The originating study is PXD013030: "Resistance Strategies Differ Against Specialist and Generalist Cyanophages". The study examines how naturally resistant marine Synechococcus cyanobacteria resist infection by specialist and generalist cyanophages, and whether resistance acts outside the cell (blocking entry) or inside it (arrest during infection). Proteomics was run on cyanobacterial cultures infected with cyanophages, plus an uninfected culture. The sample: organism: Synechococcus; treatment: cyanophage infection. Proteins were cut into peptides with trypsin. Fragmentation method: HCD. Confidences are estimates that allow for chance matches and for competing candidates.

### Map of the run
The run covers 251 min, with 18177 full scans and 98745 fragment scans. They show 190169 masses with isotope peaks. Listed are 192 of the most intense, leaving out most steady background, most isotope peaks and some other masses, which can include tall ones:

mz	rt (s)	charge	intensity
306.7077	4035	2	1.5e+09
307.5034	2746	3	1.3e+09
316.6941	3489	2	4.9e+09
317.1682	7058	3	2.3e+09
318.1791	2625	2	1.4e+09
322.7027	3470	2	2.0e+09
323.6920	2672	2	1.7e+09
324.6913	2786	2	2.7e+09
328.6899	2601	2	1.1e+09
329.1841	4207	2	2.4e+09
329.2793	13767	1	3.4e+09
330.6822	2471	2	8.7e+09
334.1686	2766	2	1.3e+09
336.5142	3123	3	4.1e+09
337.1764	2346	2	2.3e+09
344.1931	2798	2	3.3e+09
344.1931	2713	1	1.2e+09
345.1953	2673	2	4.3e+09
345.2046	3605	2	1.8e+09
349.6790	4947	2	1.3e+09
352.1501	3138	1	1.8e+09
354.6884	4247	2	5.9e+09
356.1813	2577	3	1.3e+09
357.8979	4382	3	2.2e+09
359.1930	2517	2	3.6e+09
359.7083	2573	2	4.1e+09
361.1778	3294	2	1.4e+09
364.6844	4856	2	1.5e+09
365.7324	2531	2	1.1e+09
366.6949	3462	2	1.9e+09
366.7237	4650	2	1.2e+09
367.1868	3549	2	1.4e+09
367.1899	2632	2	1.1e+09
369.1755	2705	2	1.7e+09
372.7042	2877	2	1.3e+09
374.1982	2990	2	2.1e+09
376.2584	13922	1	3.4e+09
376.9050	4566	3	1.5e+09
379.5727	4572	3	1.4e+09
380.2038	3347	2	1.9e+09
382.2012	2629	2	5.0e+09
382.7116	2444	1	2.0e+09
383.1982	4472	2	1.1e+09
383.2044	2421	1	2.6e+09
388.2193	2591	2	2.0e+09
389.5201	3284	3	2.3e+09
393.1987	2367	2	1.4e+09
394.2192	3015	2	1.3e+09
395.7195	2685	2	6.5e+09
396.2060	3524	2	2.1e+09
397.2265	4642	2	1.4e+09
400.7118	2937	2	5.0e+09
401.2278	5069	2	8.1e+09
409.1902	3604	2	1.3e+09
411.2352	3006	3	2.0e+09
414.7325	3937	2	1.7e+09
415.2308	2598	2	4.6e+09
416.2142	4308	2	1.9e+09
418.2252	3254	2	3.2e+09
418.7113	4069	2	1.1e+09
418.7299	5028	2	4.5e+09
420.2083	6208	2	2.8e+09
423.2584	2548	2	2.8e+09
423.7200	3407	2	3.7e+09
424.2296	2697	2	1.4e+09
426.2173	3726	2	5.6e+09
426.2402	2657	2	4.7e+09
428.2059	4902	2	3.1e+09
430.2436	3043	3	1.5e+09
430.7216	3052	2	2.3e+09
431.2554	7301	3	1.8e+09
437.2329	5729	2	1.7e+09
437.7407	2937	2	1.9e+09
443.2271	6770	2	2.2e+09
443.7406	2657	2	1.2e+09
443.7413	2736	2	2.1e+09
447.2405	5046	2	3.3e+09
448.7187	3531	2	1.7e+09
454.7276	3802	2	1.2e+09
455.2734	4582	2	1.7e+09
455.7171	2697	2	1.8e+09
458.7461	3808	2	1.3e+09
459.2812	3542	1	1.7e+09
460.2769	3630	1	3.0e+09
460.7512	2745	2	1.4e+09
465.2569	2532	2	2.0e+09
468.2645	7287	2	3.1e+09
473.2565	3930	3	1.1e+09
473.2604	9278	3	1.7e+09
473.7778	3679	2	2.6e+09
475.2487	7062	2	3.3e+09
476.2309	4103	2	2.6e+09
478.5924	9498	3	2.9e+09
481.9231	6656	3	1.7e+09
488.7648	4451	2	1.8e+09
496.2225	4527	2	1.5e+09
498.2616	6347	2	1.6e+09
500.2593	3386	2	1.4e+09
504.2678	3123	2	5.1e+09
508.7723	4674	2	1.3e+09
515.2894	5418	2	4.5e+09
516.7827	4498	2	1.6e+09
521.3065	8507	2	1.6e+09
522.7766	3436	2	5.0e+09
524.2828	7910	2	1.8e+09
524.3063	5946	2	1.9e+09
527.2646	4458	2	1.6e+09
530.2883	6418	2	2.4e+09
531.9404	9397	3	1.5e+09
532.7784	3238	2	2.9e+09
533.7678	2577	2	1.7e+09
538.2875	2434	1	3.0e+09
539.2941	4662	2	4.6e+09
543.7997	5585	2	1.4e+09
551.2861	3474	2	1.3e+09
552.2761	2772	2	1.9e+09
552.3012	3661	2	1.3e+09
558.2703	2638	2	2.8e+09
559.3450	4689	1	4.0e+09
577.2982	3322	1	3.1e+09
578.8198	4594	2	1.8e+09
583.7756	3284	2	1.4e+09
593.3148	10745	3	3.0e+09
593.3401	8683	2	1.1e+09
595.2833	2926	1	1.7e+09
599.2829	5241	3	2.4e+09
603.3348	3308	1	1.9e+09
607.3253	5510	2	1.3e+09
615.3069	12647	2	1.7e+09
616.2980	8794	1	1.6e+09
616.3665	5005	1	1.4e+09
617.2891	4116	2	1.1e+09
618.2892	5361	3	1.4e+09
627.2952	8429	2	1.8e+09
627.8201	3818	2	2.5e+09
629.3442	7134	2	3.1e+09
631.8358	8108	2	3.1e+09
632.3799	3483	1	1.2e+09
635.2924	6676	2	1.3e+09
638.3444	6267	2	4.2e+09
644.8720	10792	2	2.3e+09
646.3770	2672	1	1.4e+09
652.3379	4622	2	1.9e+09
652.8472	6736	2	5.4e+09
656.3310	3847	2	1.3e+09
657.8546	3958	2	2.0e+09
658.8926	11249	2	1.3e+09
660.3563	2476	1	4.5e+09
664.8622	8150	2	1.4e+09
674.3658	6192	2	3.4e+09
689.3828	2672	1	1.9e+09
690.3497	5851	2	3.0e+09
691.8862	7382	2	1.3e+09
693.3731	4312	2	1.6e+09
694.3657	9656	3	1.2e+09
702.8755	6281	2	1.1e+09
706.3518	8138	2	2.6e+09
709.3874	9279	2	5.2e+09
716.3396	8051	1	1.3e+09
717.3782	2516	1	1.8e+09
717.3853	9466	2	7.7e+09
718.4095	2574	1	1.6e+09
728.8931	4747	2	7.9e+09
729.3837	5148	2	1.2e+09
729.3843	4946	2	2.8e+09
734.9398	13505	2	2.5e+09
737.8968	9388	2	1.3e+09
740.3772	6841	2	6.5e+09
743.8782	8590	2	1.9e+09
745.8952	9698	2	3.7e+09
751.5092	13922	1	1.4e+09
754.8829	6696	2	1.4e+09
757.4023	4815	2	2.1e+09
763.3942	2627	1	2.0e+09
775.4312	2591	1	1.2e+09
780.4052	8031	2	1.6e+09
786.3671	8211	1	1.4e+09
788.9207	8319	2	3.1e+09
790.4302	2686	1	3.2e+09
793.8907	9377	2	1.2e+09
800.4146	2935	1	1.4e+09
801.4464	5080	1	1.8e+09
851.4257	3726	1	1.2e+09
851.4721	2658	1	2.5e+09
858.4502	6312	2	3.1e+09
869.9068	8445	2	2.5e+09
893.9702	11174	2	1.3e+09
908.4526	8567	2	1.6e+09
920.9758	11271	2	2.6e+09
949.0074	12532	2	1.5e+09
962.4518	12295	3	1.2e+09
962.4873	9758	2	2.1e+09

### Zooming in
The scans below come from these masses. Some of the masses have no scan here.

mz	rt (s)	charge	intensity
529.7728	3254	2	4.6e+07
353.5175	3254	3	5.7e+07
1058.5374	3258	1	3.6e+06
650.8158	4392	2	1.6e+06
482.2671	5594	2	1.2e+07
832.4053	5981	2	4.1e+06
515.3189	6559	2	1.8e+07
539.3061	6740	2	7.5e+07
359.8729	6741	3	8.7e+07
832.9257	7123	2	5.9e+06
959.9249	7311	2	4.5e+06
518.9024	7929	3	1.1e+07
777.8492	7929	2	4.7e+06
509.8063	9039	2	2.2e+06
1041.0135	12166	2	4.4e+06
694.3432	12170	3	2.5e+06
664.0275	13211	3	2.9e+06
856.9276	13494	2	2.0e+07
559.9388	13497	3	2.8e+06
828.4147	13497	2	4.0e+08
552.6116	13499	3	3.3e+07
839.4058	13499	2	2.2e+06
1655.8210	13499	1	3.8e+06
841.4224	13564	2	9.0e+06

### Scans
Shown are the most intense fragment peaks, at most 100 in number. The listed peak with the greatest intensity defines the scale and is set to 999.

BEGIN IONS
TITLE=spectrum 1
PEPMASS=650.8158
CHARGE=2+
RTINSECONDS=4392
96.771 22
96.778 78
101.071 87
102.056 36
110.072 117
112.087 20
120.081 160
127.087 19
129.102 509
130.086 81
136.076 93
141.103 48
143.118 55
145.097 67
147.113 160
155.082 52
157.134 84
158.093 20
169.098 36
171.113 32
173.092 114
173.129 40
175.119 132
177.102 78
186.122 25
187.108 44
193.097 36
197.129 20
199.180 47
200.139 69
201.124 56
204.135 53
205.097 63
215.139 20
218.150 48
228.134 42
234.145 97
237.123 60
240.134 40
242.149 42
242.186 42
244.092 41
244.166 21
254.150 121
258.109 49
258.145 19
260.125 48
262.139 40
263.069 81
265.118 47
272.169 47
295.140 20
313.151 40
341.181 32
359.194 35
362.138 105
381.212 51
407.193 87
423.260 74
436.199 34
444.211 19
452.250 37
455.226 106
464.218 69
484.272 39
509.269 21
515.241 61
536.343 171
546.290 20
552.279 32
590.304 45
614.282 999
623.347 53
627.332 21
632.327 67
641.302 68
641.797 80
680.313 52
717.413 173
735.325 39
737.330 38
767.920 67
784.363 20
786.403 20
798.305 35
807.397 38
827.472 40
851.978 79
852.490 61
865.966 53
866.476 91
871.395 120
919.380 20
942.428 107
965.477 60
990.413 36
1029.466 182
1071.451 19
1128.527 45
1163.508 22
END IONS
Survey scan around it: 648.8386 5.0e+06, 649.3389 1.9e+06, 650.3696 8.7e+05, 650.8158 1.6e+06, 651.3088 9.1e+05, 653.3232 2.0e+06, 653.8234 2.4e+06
Interpreted peaks: y1 +K 147.113, y2 +S 234.145, y3 +F 381.212, y4 +A 452.250, y7 +M(+15.99)NA 784.363, y8 +S 871.395, y8++ 436.199, y9 +A 942.428, y10 +S 1029.466, y10++ 515.241, y11 +V 1128.527, b2 +AT 173.092, b4 +VS 359.194, y1-H2O 129.102, y1-NH3 130.086, y8-CH4SO 807.397, b2-H2O 155.082, b3-H2O 254.150, b4-H2O 341.181, a2 145.097, a3 244.166, p-H2O++ 641.797, internal VSA-H2O 240.134, internal VSA 258.145, F immonium 120.081
Top candidate: ATVSASM(+15.99)NAAFSK
Chance of being right: 0.99

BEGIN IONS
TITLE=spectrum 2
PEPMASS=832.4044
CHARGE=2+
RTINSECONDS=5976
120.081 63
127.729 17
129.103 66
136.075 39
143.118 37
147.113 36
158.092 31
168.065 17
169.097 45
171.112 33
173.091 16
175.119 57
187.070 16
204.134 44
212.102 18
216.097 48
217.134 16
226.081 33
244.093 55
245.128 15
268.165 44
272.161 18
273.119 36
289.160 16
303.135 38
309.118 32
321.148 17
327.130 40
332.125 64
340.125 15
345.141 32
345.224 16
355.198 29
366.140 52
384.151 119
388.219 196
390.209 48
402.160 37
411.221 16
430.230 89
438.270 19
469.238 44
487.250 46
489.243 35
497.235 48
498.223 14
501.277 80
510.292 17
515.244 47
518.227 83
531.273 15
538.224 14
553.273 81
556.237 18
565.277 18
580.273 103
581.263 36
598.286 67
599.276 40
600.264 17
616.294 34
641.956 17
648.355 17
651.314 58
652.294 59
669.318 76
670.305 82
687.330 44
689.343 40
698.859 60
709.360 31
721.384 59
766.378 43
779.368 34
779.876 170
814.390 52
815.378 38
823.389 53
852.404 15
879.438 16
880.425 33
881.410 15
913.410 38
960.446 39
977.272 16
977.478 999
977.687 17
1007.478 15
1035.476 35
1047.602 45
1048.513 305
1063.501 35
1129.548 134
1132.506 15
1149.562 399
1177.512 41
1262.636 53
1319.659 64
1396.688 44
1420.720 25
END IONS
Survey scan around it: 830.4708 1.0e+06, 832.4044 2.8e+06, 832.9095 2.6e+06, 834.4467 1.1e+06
Interpreted peaks: y1 +R 175.119, y2 +N 289.160, y3 +T 390.209, y4 +Y 553.273, y6 +GV 709.360, y7 +G 766.378, y8 +N 880.425, y9 +P 977.478, y9++ 489.243, y10 +A 1048.513, y11 +T 1149.562, y12 +L 1262.636, y13 +G 1319.659, y14 +T 1420.720, b2 +EN 244.093, b3 +T 345.141, b4 +G 402.160, b5 +L 515.244, b6 +T 616.294, b7 +A 687.330, y1-NH3 158.092, y9-NH3 960.446, b2-H2O 226.081, b3-H2O 327.130, b4-H2O 384.151, b5-H2O 497.235, b5-NH3 498.223, b6-H2O 598.286, b7-H2O 669.318, b7-NH3 670.305, b9-NH3 881.410, a2 216.097, a5 487.250, p-H2O++ 823.389, internal GL-CO 143.118, internal AP 169.097, internal GL 171.112, internal TA 173.091, internal PN 212.102, internal TGL 272.161, internal NTG 273.119, Y immonium 136.075
Top candidate: ENTGLTAPNGGVYTNR
Chance of being right: 0.99

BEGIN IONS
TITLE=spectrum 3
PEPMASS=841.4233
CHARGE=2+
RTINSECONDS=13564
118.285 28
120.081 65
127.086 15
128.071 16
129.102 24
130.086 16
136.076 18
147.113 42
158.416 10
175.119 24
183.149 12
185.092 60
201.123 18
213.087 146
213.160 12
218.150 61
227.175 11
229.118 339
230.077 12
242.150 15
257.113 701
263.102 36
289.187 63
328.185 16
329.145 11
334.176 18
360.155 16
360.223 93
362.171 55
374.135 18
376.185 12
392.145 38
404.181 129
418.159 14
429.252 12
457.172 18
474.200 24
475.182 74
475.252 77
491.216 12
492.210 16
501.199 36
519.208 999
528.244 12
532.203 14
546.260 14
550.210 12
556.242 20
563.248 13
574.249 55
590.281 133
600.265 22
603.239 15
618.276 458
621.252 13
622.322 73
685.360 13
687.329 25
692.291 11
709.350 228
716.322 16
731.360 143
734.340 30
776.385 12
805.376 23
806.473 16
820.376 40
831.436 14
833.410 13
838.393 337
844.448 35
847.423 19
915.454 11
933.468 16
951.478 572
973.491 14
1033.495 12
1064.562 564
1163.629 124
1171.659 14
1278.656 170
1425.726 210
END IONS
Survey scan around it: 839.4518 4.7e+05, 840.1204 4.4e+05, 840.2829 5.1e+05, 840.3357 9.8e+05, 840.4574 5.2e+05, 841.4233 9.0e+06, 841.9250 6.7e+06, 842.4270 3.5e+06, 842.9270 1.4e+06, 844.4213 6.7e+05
Interpreted peaks: y1 +K 147.113, y2 +A 218.150, y3 +A 289.187, y4 +A 360.223, y5 +D 475.252, y6 +F 622.322, y7 +S 709.350, y8 +E 838.393, y9 +L 951.478, y10 +I 1064.562, y11 +V 1163.629, y12 +D 1278.656, y13 +F 1425.726, b1 +(+26.02)-T 128.071, b2 +E 257.113, b3 +F 404.181, b4 +D 519.208, b5 +V 618.276, b6 +I 731.360, b7 +L 844.448, b8 +E 973.491, y1-H2O 129.102, y1-NH3 130.086, y2-NH3 201.123, y8-H2O 820.376, y9-H2O 933.468, b4-H2O 501.199, b5-H2O 600.265, a2 229.118, a3 376.185, a4 491.216, a5 590.281, internal VI 213.160, internal IL 227.175, internal FD 263.102, internal DVI 328.185, internal DAAA 329.145, internal FDV 362.171, internal EFD-H2O 374.135, internal EFD 392.145, F immonium 120.081
Top candidate: (+26.02)-TEFDVILESFDAAAK
Chance of being right: 0.90

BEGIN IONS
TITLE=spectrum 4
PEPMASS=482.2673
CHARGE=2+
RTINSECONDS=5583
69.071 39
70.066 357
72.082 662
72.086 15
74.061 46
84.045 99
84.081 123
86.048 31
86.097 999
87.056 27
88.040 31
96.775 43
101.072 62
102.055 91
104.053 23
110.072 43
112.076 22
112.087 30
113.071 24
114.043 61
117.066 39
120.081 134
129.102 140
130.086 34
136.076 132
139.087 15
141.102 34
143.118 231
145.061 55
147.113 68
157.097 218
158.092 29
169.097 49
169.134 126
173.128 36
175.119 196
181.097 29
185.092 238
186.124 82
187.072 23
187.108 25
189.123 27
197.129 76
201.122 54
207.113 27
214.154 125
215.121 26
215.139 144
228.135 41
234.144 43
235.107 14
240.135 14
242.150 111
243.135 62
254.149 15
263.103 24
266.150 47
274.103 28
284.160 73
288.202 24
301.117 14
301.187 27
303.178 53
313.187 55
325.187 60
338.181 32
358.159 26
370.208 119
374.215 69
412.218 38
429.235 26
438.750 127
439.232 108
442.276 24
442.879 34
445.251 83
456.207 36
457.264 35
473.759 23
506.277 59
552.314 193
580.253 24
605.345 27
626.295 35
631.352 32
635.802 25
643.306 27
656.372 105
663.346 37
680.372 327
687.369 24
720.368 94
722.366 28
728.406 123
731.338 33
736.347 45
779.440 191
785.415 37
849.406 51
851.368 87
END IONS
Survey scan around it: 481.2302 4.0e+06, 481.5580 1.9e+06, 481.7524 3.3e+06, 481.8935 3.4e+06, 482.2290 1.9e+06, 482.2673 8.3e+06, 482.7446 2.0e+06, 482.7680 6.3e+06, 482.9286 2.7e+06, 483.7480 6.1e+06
Interpreted peaks: y1 +R 175.119, y2 +Y 338.181, y3 +T 439.232, y4 +L 552.314, y5 +Q 680.372, y6 +V 779.440, y7++ +P 438.750, b2 +SP 185.092, b3 +V 284.160, b4 +Q 412.218, y1-NH3 158.092, y5-NH3 663.346, b3-H2O 266.150, a2 157.097, internal PV-CO 169.134, internal PV 197.129, internal QL-CO 214.154, internal LT 215.139, internal VQ 228.135, internal QL 242.150, internal PVQ 325.187, P immonium 70.066, V immonium 72.082, T immonium 74.061, Q-NH3 immonium 84.045, L/I immonium 86.097, Q immonium 101.072, R-NH3 immonium 112.087, Y immonium 136.076
Top candidate: SPVQLTYR
Chance of being right: 0.99

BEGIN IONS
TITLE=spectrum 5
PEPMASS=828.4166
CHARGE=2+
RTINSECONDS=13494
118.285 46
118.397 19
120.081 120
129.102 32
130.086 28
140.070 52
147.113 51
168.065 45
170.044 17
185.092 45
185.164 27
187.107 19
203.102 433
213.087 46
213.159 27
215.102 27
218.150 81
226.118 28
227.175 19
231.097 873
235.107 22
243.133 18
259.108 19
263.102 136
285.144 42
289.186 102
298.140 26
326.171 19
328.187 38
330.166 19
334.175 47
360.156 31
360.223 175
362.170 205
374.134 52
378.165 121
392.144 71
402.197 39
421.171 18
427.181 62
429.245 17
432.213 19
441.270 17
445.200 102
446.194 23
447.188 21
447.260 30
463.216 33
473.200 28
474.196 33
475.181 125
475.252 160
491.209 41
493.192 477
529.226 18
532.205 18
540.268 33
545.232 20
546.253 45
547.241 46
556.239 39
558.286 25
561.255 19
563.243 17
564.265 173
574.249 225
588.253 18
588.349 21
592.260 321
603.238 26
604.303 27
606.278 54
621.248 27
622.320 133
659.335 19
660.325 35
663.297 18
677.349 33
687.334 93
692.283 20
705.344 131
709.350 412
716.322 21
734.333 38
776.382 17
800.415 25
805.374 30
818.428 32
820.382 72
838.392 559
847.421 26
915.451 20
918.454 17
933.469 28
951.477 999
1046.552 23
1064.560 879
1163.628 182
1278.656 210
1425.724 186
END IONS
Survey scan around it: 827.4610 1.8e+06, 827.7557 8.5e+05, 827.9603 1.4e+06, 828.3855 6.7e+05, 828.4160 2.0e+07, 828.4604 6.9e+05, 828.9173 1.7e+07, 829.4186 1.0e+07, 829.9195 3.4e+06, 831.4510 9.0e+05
Relative to scan 3, the neutral mass is about 26.01 Da lighter. The peaks in common include scan 3's y6, y7, y8, y9, y10, y11, y12 and y13. Moved by the same mass: that scan's b2 to 231.097, b3 to 378.165, b4 to 493.192, b5 to 592.260, b6 to 705.344.
Interpreted peaks: y1 +K 147.113, y2 +A 218.150, y3 +A 289.186, y4 +A 360.223, y5 +D 475.252, y6 +F 622.320, y7 +S 709.350, y8 +E 838.392, y9 +L 951.477, y10 +I 1064.560, y11 +V 1163.628, y12 +D 1278.656, y13 +F 1425.724, b2 +TE 231.097, b3 +F 378.165, b4 +D 493.192, b5 +V 592.260, b6 +I 705.344, b7 +L 818.428, y1-H2O 129.102, y1-NH3 130.086, y6-H2O 604.303, y8-H2O 820.382, y9-H2O 933.469, y10-H2O 1046.552, b2-H2O 213.087, b3-H2O 360.156, b4-H2O 475.181, b5-H2O 574.249, b6-H2O 687.334, b7-H2O 800.415, a2 203.102, a5 564.265, a6 677.349, internal VI-CO 185.164, internal DV-CO 187.107, internal VI 213.159, internal DV 215.102, internal IL 227.175, internal SF 235.107, internal LE 243.133, internal FD 263.102, internal DVI 328.187, internal LES 330.166, internal FDV 362.170, internal EFD-H2O 374.134, internal EFD 392.144, internal SFDA 421.171, internal DVIL 441.270, internal EFDV 491.209, F immonium 120.081
Top candidate: TEFDVILESFDAAAK
Chance of being right: 0.90

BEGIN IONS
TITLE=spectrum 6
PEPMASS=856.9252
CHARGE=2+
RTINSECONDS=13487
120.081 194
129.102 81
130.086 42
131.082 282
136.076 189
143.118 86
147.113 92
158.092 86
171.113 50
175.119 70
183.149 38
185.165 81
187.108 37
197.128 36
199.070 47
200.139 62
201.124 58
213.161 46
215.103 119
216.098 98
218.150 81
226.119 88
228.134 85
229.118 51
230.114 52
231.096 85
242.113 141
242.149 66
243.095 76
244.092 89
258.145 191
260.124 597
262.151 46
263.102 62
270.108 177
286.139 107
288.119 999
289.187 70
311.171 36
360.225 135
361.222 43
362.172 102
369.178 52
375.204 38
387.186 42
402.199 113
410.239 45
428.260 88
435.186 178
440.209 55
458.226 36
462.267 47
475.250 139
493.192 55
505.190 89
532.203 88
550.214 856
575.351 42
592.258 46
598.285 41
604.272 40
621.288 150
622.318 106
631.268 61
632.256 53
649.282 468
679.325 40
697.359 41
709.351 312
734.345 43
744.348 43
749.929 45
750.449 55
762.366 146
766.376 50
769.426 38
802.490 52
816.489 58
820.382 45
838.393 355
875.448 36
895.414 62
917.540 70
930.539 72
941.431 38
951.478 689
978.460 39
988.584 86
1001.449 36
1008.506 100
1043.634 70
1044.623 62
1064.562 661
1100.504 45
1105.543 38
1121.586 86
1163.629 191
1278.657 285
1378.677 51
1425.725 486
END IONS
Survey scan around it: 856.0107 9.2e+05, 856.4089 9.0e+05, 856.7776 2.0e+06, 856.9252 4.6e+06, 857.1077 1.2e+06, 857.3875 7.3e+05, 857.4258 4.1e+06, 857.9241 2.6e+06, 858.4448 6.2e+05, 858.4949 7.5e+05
Against scan 5, this peptide measures about 57.02 Da heavier. Recurring here: that scan's y6, y7, y8, y9, y10, y11, y12 and y13. Moved by the same mass: scan 5's b2 to 288.119, b3 to 435.186, b4 to 550.214, b5 to 649.282, b6 to 762.366.
Interpreted peaks: y1 +K 147.113, y2 +A 218.150, y3 +A 289.187, y4 +A 360.225, y5 +D 475.250, y6 +F 622.318, y7 +S 709.351, y8 +E 838.393, y9 +L 951.478, y10 +I 1064.562, y11 +V 1163.629, y12 +D 1278.657, y13 +F 1425.725, b2 +TE(+57.02) 288.119, b3 +F 435.186, b4 +D 550.214, b5 +V 649.282, b6 +I 762.366, b7 +L 875.448, y1-H2O 129.102, y1-NH3 130.086, y2-H2O 200.139, y2-NH3 201.124, y5-NH3 458.226, y8-H2O 820.382, b2-H2O 270.108, b4-H2O 532.203, b5-H2O 631.268, b6-H2O 744.348, a2 260.124, a5 621.288, internal VI-CO 185.165, internal DV-CO 187.108, internal VI 213.161, internal DV 215.103, internal FD 263.102, internal FDV 362.172, F immonium 120.081
Top candidate: TE(+57.02)FDVILESFDAAAK
Chance of being right: 0.50
Next best: (+57.02)-TEFDVILESFDAAAK (prob. 0.20)

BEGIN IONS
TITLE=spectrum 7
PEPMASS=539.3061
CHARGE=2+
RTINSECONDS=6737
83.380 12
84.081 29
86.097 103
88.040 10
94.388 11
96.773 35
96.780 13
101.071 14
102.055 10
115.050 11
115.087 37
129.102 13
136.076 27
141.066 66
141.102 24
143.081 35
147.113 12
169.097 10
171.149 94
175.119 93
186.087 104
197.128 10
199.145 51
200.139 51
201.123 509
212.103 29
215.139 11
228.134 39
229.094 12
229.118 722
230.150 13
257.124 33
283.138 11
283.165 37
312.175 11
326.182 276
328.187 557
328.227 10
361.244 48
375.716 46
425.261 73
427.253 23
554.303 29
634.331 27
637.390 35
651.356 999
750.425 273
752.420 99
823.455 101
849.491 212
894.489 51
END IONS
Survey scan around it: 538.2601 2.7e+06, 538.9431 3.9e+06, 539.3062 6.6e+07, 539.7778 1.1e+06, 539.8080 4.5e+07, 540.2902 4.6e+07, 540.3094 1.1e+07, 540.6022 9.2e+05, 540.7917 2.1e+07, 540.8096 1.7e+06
Interpreted peaks: y1 +R 175.119, y2 +H 312.175, y3 +I 425.261, y4 +E 554.303, y5 +P 651.356, y5++ 326.182, y6 +V 750.425, y6++ 375.716, y7 +V 849.491, b2 +DI 229.118, b3 +V 328.187, b4 +V 427.253, y5-NH3 634.331, a1 88.040, a2 201.123, internal VV-CO 171.149, internal VP 197.128, internal VV 199.145, L/I immonium 86.097, E immonium 102.055
Top candidate: DIVVPEIHR
Chance of being right: 0.99
Probable co-eluting peptide: GGAAADYITIK/2 at m/z 540.29, with b2 115.050, y1 147.113, b3 186.087, b4 257.124, y3 361.244, y5 637.390, y6 752.420, y7 823.455, y8 894.489

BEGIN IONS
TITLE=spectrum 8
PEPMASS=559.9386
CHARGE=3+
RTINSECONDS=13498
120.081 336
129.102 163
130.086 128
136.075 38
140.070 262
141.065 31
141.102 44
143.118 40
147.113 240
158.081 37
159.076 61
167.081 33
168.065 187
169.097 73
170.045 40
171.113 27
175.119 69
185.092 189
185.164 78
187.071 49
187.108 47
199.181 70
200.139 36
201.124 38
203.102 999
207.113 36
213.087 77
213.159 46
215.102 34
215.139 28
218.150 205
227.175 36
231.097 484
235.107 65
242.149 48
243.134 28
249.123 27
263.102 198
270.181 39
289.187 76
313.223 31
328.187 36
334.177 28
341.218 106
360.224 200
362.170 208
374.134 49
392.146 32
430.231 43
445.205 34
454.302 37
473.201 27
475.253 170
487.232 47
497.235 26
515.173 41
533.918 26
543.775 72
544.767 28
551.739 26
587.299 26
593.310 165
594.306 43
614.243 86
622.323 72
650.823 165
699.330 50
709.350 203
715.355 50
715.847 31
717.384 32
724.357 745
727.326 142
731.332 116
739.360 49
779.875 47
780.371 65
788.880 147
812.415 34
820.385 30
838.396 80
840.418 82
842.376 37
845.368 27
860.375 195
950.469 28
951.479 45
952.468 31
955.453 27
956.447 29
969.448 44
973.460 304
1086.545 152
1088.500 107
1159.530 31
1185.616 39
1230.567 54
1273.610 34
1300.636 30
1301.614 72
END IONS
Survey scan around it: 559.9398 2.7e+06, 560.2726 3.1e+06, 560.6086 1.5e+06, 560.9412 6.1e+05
Compared with scan 5, this peptide measures about 21.98 Da heavier. Shared peaks include that scan's b2, y1, y2, y3, y4, y5, y6 and y7. Moved by the same mass: that scan's y8 to 860.375, y9 to 973.460, y10 to 1086.545, y11 to 1185.616, y12 to 1300.636.
Interpreted peaks: y1 +K 147.113, y2 +A 218.150, y3 +A 289.187, y4 +A 360.224, y5 +D 475.253, y6 +F 622.323, y7 +S 709.350, y8 +E(+21.98) 860.375, y9 +L 973.460, y9++ 487.232, y10 +I 1086.545, y10++ 543.775, y11 +V 1185.616, y11++ 593.310, y12 +D 1300.636, y12++ 650.823, y13++ +F 724.357, y14++ +E 788.880, b2 +TE 231.097, b8 969.448, y1-H2O 129.102, y1-NH3 130.086, y2-H2O 200.139, y2-NH3 201.124, y9-H2O 955.453, y13-H2O++ 715.355, y13-NH3++ 715.847, y14-H2O++ 779.875, y14-NH3++ 780.371, b2-H2O 213.087, a2 203.102, internal DA-CO 159.076, internal VI-CO 185.164, internal DA 187.071, internal DV-CO 187.108, internal IL-CO 199.181, internal SF-CO 207.113, internal VI 213.159, internal DV 215.102, internal IL 227.175, internal SF 235.107, internal FD 263.102, internal DVI 328.187, internal FDV 362.170, internal EFD-H2O 374.134, internal EFD 392.146, F immonium 120.081
Top candidate: TEFDVILESFDAAAK plus a sodium ion in place of a proton (+21.982 Da), site not determined
Chance of being right: 0.90

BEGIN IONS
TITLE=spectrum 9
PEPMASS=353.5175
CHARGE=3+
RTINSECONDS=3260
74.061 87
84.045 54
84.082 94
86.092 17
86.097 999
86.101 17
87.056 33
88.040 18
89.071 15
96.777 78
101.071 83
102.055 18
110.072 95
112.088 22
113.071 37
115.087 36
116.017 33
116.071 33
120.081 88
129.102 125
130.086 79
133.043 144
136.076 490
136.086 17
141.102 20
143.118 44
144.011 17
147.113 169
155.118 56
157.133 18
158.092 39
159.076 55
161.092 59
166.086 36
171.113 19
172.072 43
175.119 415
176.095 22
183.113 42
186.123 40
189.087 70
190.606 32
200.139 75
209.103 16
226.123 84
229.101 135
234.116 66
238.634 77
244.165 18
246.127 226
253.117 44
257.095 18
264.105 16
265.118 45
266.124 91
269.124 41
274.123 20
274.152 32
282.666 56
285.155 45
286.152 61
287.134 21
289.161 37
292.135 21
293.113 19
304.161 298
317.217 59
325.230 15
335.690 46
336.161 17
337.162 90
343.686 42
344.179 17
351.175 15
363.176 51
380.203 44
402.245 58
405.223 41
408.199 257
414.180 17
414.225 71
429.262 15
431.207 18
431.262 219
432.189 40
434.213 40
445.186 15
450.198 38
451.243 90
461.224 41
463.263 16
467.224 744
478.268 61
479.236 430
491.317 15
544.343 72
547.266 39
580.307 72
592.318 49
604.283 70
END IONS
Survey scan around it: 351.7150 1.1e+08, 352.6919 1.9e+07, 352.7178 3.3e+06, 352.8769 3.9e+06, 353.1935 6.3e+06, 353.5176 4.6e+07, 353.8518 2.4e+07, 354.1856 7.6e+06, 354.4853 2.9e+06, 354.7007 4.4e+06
Interpreted peaks: y1 +R 175.119, y2 +E 304.161, y3 +Y 467.224, y3++ 234.116, y4 +L 580.307, b3 +AGH 266.124, b4 +A 337.162, b5 +A 408.199, b6 +A 479.236, b7 +L 592.318, y1-NH3 158.092, y2-H2O 286.152, y2-NH3 287.134, y3-NH3 450.198, b6-H2O 461.224, a2 101.071, a5 380.203, a6 451.243, internal HA 209.103, internal YE-CO 265.118, internal YE 293.113, internal HAAA 351.175, E-H2O immonium 84.045, L/I immonium 86.097, E immonium 102.055, H immonium 110.072, R-NH3 immonium 112.088, Y immonium 136.076
Top candidate: AGHAAALYER
Chance of being right: 0.99

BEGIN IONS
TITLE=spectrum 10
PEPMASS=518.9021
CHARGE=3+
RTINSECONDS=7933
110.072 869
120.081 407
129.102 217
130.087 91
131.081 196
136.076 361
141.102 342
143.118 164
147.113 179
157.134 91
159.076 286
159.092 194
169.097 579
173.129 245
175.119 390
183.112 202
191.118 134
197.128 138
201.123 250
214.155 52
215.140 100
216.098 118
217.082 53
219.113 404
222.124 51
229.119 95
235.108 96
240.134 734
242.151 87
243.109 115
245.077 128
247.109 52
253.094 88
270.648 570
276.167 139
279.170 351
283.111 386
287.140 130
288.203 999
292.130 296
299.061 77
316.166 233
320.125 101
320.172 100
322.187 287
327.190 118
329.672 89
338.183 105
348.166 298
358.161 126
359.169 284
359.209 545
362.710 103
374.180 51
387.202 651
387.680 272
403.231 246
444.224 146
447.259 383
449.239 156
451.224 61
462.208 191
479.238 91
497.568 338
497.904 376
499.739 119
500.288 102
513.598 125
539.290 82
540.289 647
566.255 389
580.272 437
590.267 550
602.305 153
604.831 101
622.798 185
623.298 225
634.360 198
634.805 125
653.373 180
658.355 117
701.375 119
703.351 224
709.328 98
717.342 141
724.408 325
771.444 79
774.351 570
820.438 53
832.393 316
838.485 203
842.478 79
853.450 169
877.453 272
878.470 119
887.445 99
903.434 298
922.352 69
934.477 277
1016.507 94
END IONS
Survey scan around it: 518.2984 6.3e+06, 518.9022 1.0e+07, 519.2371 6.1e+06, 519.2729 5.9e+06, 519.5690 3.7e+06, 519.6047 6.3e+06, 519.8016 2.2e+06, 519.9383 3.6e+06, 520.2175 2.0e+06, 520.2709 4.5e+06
Interpreted peaks: y1 +R 175.119, y2 +F 322.187, y3 +E 451.224, y4 +E 580.272, y5++ +H 359.169, y6 +G 774.351, y6++ 387.680, y7 +I 887.445, y7++ 444.224, y9++ +DE 566.255, y10++ +L 622.798, y8-H2O++ 499.739, b2-CH4SO 247.109, b6-CH4SO 717.342, a2 283.111, p-CH4SO+++ 497.568, internal LDE 358.161, H immonium 110.072, F immonium 120.081, Y immonium 136.076, p-CH4SO+++ 13C 497.904, y10++ 13C 623.298
Top candidate: M(+15.99)YLDEIGHEEFR
Chance of being right: 0.99

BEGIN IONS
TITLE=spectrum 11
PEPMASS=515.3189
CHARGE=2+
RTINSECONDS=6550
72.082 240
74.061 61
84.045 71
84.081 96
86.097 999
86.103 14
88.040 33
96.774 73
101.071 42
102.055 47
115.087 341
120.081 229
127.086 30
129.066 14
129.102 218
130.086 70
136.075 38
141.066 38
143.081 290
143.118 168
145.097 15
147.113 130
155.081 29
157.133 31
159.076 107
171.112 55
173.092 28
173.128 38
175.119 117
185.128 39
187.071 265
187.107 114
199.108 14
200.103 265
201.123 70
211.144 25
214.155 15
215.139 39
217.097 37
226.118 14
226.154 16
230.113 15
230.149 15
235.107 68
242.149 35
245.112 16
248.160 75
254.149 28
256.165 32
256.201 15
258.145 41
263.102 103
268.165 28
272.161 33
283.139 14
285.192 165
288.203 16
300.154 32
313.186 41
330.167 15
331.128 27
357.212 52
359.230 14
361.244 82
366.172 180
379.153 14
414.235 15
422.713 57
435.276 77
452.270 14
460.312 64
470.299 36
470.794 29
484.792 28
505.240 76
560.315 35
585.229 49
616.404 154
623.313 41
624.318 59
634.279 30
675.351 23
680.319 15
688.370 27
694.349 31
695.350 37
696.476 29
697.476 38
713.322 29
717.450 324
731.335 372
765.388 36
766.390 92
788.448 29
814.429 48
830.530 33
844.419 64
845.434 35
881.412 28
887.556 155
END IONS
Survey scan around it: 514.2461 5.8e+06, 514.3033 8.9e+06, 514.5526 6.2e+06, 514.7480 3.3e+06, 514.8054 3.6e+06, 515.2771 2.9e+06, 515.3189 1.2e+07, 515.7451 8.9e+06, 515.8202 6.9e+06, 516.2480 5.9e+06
Interpreted peaks: y1 +K 147.113, y2 +T 248.160, y3 +I 361.244, y4 +V 460.312, y6 +GV 616.404, y7 +T 717.450, y7++ 359.230, y8 +L 830.530, y9 +G 887.556, b2 +AA 143.081, b3 +G 200.103, b4 +L 313.186, b5 +T 414.235, y1-H2O 129.102, y1-NH3 130.086, y2-H2O 230.149, y9-H2O++ 435.276, y10-H2O++ 470.794, a2 115.087, a4 285.192, internal AG-CO 101.071, internal AG 129.066, internal TG-H2O 141.066, internal GL-CO 143.118, internal TG 159.076, internal GL 171.112, internal LT 215.139, internal AGL 242.149, internal GLT-H2O 254.149, internal GVV 256.165, internal TGV 258.145, internal GLT 272.161, internal TGVV 357.212, V immonium 72.082, T immonium 74.061, K-NH3 immonium 84.081, L/I immonium 86.097
Top candidate: AAGLTGVVITK
Chance of being right: 0.99
Probable co-eluting peptide: GELPEGWDK/2 at m/z 515.75, with b2 187.071, b3 300.154, y4 505.240, y5 634.279, y6 731.335, y7 844.419

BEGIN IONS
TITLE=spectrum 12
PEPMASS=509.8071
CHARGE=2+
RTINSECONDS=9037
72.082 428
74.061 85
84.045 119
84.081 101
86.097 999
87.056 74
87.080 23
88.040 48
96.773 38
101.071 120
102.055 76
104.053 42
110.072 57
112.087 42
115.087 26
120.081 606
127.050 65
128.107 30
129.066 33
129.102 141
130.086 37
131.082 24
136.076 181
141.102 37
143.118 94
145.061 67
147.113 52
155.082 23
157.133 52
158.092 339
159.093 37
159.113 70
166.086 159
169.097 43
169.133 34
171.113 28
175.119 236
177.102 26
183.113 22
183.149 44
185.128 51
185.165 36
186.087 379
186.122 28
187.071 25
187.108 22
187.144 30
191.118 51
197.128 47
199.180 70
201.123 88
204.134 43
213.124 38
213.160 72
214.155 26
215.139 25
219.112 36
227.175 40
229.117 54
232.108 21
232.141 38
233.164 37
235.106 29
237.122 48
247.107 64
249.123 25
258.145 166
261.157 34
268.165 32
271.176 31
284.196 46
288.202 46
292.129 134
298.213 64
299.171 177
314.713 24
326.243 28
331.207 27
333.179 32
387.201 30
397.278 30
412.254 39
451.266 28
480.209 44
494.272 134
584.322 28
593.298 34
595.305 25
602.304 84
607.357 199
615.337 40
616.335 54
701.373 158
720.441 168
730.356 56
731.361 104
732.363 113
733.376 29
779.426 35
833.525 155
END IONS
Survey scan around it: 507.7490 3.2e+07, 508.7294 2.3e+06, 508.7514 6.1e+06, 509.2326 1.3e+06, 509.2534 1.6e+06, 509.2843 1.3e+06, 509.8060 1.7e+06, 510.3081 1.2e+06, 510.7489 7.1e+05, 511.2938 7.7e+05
Interpreted peaks: y1 +R 175.119, y2 +G 232.141, y3 +V 331.207, y4 +Y 494.272, y5 +L 607.357, y6 +L 720.441, y7 +L 833.525, b2 +(+57.02)-GA 186.087, b3 +L 299.171, b4 +L 412.254, a1 87.056, a2 158.092, a3 271.176, internal AL-CO 157.133, internal AL 185.128, internal LL-CO 199.180, internal LL 227.175, internal ALL 298.213, V immonium 72.082, L/I immonium 86.097, R-NH3 immonium 112.087, Y immonium 136.076
Top candidate: (+57.02)-GALLLYVGR
Chance of being right: 0.70

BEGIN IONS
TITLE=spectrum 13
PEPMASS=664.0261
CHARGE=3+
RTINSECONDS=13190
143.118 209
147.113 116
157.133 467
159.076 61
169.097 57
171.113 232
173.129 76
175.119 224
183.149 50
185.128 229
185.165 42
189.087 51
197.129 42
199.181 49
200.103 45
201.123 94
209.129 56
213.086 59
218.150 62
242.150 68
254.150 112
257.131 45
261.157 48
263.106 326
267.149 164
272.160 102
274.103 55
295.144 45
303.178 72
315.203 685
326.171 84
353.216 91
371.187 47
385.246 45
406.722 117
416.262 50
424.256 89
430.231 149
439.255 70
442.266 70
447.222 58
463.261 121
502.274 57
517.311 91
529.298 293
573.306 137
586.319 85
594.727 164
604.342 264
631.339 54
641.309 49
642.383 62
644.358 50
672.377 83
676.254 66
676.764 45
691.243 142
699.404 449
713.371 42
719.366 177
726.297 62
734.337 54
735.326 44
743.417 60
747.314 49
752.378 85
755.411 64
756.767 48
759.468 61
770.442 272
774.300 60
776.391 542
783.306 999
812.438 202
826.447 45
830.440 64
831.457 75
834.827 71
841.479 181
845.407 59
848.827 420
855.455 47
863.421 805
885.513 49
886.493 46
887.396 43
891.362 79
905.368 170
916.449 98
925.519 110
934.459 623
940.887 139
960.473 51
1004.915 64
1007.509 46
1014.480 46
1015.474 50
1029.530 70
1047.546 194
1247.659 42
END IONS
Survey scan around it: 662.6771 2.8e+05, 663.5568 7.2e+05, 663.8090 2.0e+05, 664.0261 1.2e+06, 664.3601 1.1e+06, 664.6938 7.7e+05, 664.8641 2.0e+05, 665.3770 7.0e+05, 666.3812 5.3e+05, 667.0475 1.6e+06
Interpreted peaks: y1 +R 175.119, y2 +Q 303.178, y3 +L 416.262, y4 +T 517.311, y5 +S 604.342, y6 +D 719.366, y7 +G 776.391, y8 +S 863.421, y9 +A 934.459, y10 +L 1047.546, y12 +SL 1247.659, b2 +VA 171.113, b5 +MSL 502.274, b6 +A 573.306, b7 +V 672.377, b8 +A 743.417, b9 +S 830.440, y8-H2O 845.407, y9-H2O 916.449, y10-H2O 1029.530, b9-H2O 812.438, b10-H2O 925.519, a2 143.118, internal AVA 242.150, internal SLA-H2O 254.150, internal SLA 272.160, internal ASLL 385.246, internal STLQ 430.231
Top candidate: VAMSLAVASLLASGDSTLQR
Chance of being right: 0.99

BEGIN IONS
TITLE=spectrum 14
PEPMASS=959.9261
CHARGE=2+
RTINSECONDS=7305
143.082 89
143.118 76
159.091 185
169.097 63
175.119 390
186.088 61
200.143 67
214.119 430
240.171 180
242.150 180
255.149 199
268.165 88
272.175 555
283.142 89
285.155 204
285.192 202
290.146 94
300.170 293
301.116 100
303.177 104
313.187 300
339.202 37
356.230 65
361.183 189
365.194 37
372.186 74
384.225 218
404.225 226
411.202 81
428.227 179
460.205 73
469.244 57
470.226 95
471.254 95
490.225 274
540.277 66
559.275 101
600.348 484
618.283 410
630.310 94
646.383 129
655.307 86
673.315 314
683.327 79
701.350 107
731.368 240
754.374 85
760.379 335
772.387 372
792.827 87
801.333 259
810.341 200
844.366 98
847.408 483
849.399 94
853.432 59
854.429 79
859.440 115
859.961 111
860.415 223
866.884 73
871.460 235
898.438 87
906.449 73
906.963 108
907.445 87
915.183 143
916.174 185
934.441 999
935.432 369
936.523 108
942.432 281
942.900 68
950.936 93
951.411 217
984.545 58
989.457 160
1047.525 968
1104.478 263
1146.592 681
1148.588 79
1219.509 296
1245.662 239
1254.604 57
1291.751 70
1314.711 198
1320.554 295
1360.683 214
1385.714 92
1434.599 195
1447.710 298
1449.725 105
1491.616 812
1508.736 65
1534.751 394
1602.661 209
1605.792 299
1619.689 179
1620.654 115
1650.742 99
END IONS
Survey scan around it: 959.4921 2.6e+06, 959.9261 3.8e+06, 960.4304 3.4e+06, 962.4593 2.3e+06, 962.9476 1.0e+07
Interpreted peaks: y1 +R 175.119, y2 +D 290.146, y3 +A 361.183, y4 +E 490.225, y5 +Q 618.283, y6 +I 731.368, y7 +E 860.415, y8 +E 989.457, y9 +D 1104.478, y10 +D 1219.509, y11 +T 1320.554, y12 +N 1434.599, y13 +G 1491.616, y14 +Q 1619.689, y14++ 810.341, y15++ +L 866.884, b2 +WL 300.170, b3 +Q 428.227, y14-NH3 1602.661, y14-H2O++ 801.333, b3-NH3 411.202, a2 272.175, p-NH3++ 951.411, W immonium 159.091
Top candidate: WLQGNTDDEEIQEADR
Chance of being right: 0.99
Probable co-eluting peptide: AAAVASSDVVLSSC(+57.02)PVTQR/2 at m/z 959.49, with b2 143.082, b3 214.119, y2 303.177, b4 313.187, b5 384.225, y3 404.225, b6 471.254, y5 600.348, b8 673.315, y6 760.379, b9 772.387, y7 847.408, y8 934.441, y9 1047.525, y10 1146.592, y11 1245.662, y12 1360.683, y14 1534.751, y15 1605.792

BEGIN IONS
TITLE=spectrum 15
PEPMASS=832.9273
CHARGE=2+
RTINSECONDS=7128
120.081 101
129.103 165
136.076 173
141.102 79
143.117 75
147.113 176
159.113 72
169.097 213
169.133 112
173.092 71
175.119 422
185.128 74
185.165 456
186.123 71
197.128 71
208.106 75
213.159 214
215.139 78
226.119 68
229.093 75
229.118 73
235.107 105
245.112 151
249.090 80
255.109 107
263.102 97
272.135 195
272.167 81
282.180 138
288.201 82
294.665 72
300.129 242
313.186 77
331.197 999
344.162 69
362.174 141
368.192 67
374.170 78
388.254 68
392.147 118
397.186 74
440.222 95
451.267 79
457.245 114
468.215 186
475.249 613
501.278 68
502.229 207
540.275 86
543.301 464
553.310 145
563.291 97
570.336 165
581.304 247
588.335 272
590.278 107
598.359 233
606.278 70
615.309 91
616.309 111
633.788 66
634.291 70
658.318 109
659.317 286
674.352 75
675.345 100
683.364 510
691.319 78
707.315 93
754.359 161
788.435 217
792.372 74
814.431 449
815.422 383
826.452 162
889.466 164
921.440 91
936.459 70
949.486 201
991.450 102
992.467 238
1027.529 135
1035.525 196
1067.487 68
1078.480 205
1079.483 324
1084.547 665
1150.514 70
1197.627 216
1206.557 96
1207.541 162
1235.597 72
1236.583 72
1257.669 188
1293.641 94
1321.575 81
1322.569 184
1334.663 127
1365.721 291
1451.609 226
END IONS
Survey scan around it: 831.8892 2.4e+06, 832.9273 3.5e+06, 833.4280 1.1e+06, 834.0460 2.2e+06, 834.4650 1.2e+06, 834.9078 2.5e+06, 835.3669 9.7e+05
Interpreted peaks: y1 +K 147.113, y3 +PS 331.197, y6 +PAV 598.359, y8 +PM 826.452, y11 +GGS 1027.529, y12 +G 1084.547, y13 +I 1197.627, y15 +PA 1365.721, y15++ 683.364, b4 229.093, b5 +A 300.129, b6 +P 397.186, b7 +A 468.215, b8 +I 581.304, b13 936.459, b14 +M 1067.487, b16 +PA 1235.597, b17 +V 1334.663, y1-H2O 129.103, y3-H2O 313.186, y15-H2O++ 674.352, b8-H2O 563.291, a5 272.135, a7 440.222, a8 553.310, internal GAP 226.119, internal PAI 282.180
Top candidate: GGGGAPAIGGGSPMPAVPSK
Chance of being right: 0.99

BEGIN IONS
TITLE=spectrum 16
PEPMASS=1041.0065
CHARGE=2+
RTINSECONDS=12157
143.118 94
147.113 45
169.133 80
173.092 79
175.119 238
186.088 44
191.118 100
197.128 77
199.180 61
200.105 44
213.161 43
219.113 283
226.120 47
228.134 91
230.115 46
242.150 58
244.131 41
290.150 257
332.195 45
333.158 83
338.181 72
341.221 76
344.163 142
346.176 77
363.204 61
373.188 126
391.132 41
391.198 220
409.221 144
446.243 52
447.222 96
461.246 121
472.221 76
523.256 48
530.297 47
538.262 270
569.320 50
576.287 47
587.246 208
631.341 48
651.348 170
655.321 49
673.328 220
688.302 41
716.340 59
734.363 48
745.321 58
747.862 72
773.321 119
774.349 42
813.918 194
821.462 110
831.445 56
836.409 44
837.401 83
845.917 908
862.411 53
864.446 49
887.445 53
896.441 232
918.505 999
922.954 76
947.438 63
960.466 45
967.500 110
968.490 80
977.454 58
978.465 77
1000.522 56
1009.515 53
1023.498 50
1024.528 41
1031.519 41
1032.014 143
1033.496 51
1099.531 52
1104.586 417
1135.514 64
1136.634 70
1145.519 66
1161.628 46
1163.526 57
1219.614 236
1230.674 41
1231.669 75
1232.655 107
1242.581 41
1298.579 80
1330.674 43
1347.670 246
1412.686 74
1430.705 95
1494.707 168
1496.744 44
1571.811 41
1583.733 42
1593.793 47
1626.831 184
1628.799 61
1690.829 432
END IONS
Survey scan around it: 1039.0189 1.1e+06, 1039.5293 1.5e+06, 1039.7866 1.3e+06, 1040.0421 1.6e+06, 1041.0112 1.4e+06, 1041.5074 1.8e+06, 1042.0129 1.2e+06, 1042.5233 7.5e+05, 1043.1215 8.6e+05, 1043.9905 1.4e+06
Interpreted peaks: y1 +R 175.119, y2 +Y 338.181, y3 +A 409.221, y4 +E 538.262, y5 +I 651.348, y8 +PGL 918.505, y9 +W 1104.586, y10 +D 1219.614, y11 +Q 1347.670, y12 +M(+15.99) 1494.707, y12++ 747.862, y14 +PV 1690.829, y14++ 845.917, y15++ +T 896.441, b2 +FA 219.113, b3 +A 290.150, b4 +T 391.198, b7 +PVM(+15.99) 734.363, b8 +Q 862.411, b10 +DW 1163.526, y12-CH4SO 1430.705, y14-CH4SO 1626.831, y14-CH4SO++ 813.918, y14-NH3++ 837.401, y15-CH4SO++ 864.446, y15-H2O++ 887.445, y16-H2O++ 922.954, b4-H2O 373.188, b7-H2O 716.340, b10-H2O 1145.519, a2 191.118, a4 363.204, p-H2O++ 1032.014, internal PV-CO 169.133, internal AT 173.092, internal PV 197.128, internal AAT-H2O 226.120, internal AAT 244.131, internal PVM(+15.99) 344.163, internal M(+15.99)QD 391.132, internal PVM(+15.99)Q 472.221
Top candidate: FAATPVM(+15.99)QDWPGLIEAYR
Chance of being right: 0.90

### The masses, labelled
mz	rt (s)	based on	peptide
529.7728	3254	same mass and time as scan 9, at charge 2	AGHAAALYER
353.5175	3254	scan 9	AGHAAALYER
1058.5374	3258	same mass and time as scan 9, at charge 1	AGHAAALYER
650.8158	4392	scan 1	ATVSASM(+15.99)NAAFSK
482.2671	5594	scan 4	SPVQLTYR
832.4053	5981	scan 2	ENTGLTAPNGGVYTNR
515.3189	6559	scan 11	AAGLTGVVITK
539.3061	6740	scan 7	DIVVPEIHR
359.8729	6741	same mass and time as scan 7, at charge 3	DIVVPEIHR
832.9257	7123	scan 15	GGGGAPAIGGGSPMPAVPSK
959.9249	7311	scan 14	WLQGNTDDEEIQEADR
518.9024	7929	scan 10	M(+15.99)YLDEIGHEEFR
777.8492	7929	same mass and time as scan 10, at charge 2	M(+15.99)YLDEIGHEEFR
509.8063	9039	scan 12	(+57.02)-GALLLYVGR (uncertain)
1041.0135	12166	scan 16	FAATPVM(+15.99)QDWPGLIEAYR
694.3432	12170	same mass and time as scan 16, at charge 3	FAATPVM(+15.99)QDWPGLIEAYR
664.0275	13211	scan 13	VAMSLAVASLLASGDSTLQR
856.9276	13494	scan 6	TE(+57.02)FDVILESFDAAAK (uncertain)
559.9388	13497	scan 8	TEFDVILESFDAAAK with a sodium ion in place of a proton (+21.982 Da); the site is not settled
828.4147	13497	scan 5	TEFDVILESFDAAAK
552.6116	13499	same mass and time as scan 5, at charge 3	TEFDVILESFDAAAK
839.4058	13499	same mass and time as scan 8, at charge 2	TEFDVILESFDAAAK and a sodium ion in place of a proton (+21.982 Da), position not fixed by the fragments
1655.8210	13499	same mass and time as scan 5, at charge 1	TEFDVILESFDAAAK
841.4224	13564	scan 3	(+26.02)-TEFDVILESFDAAAK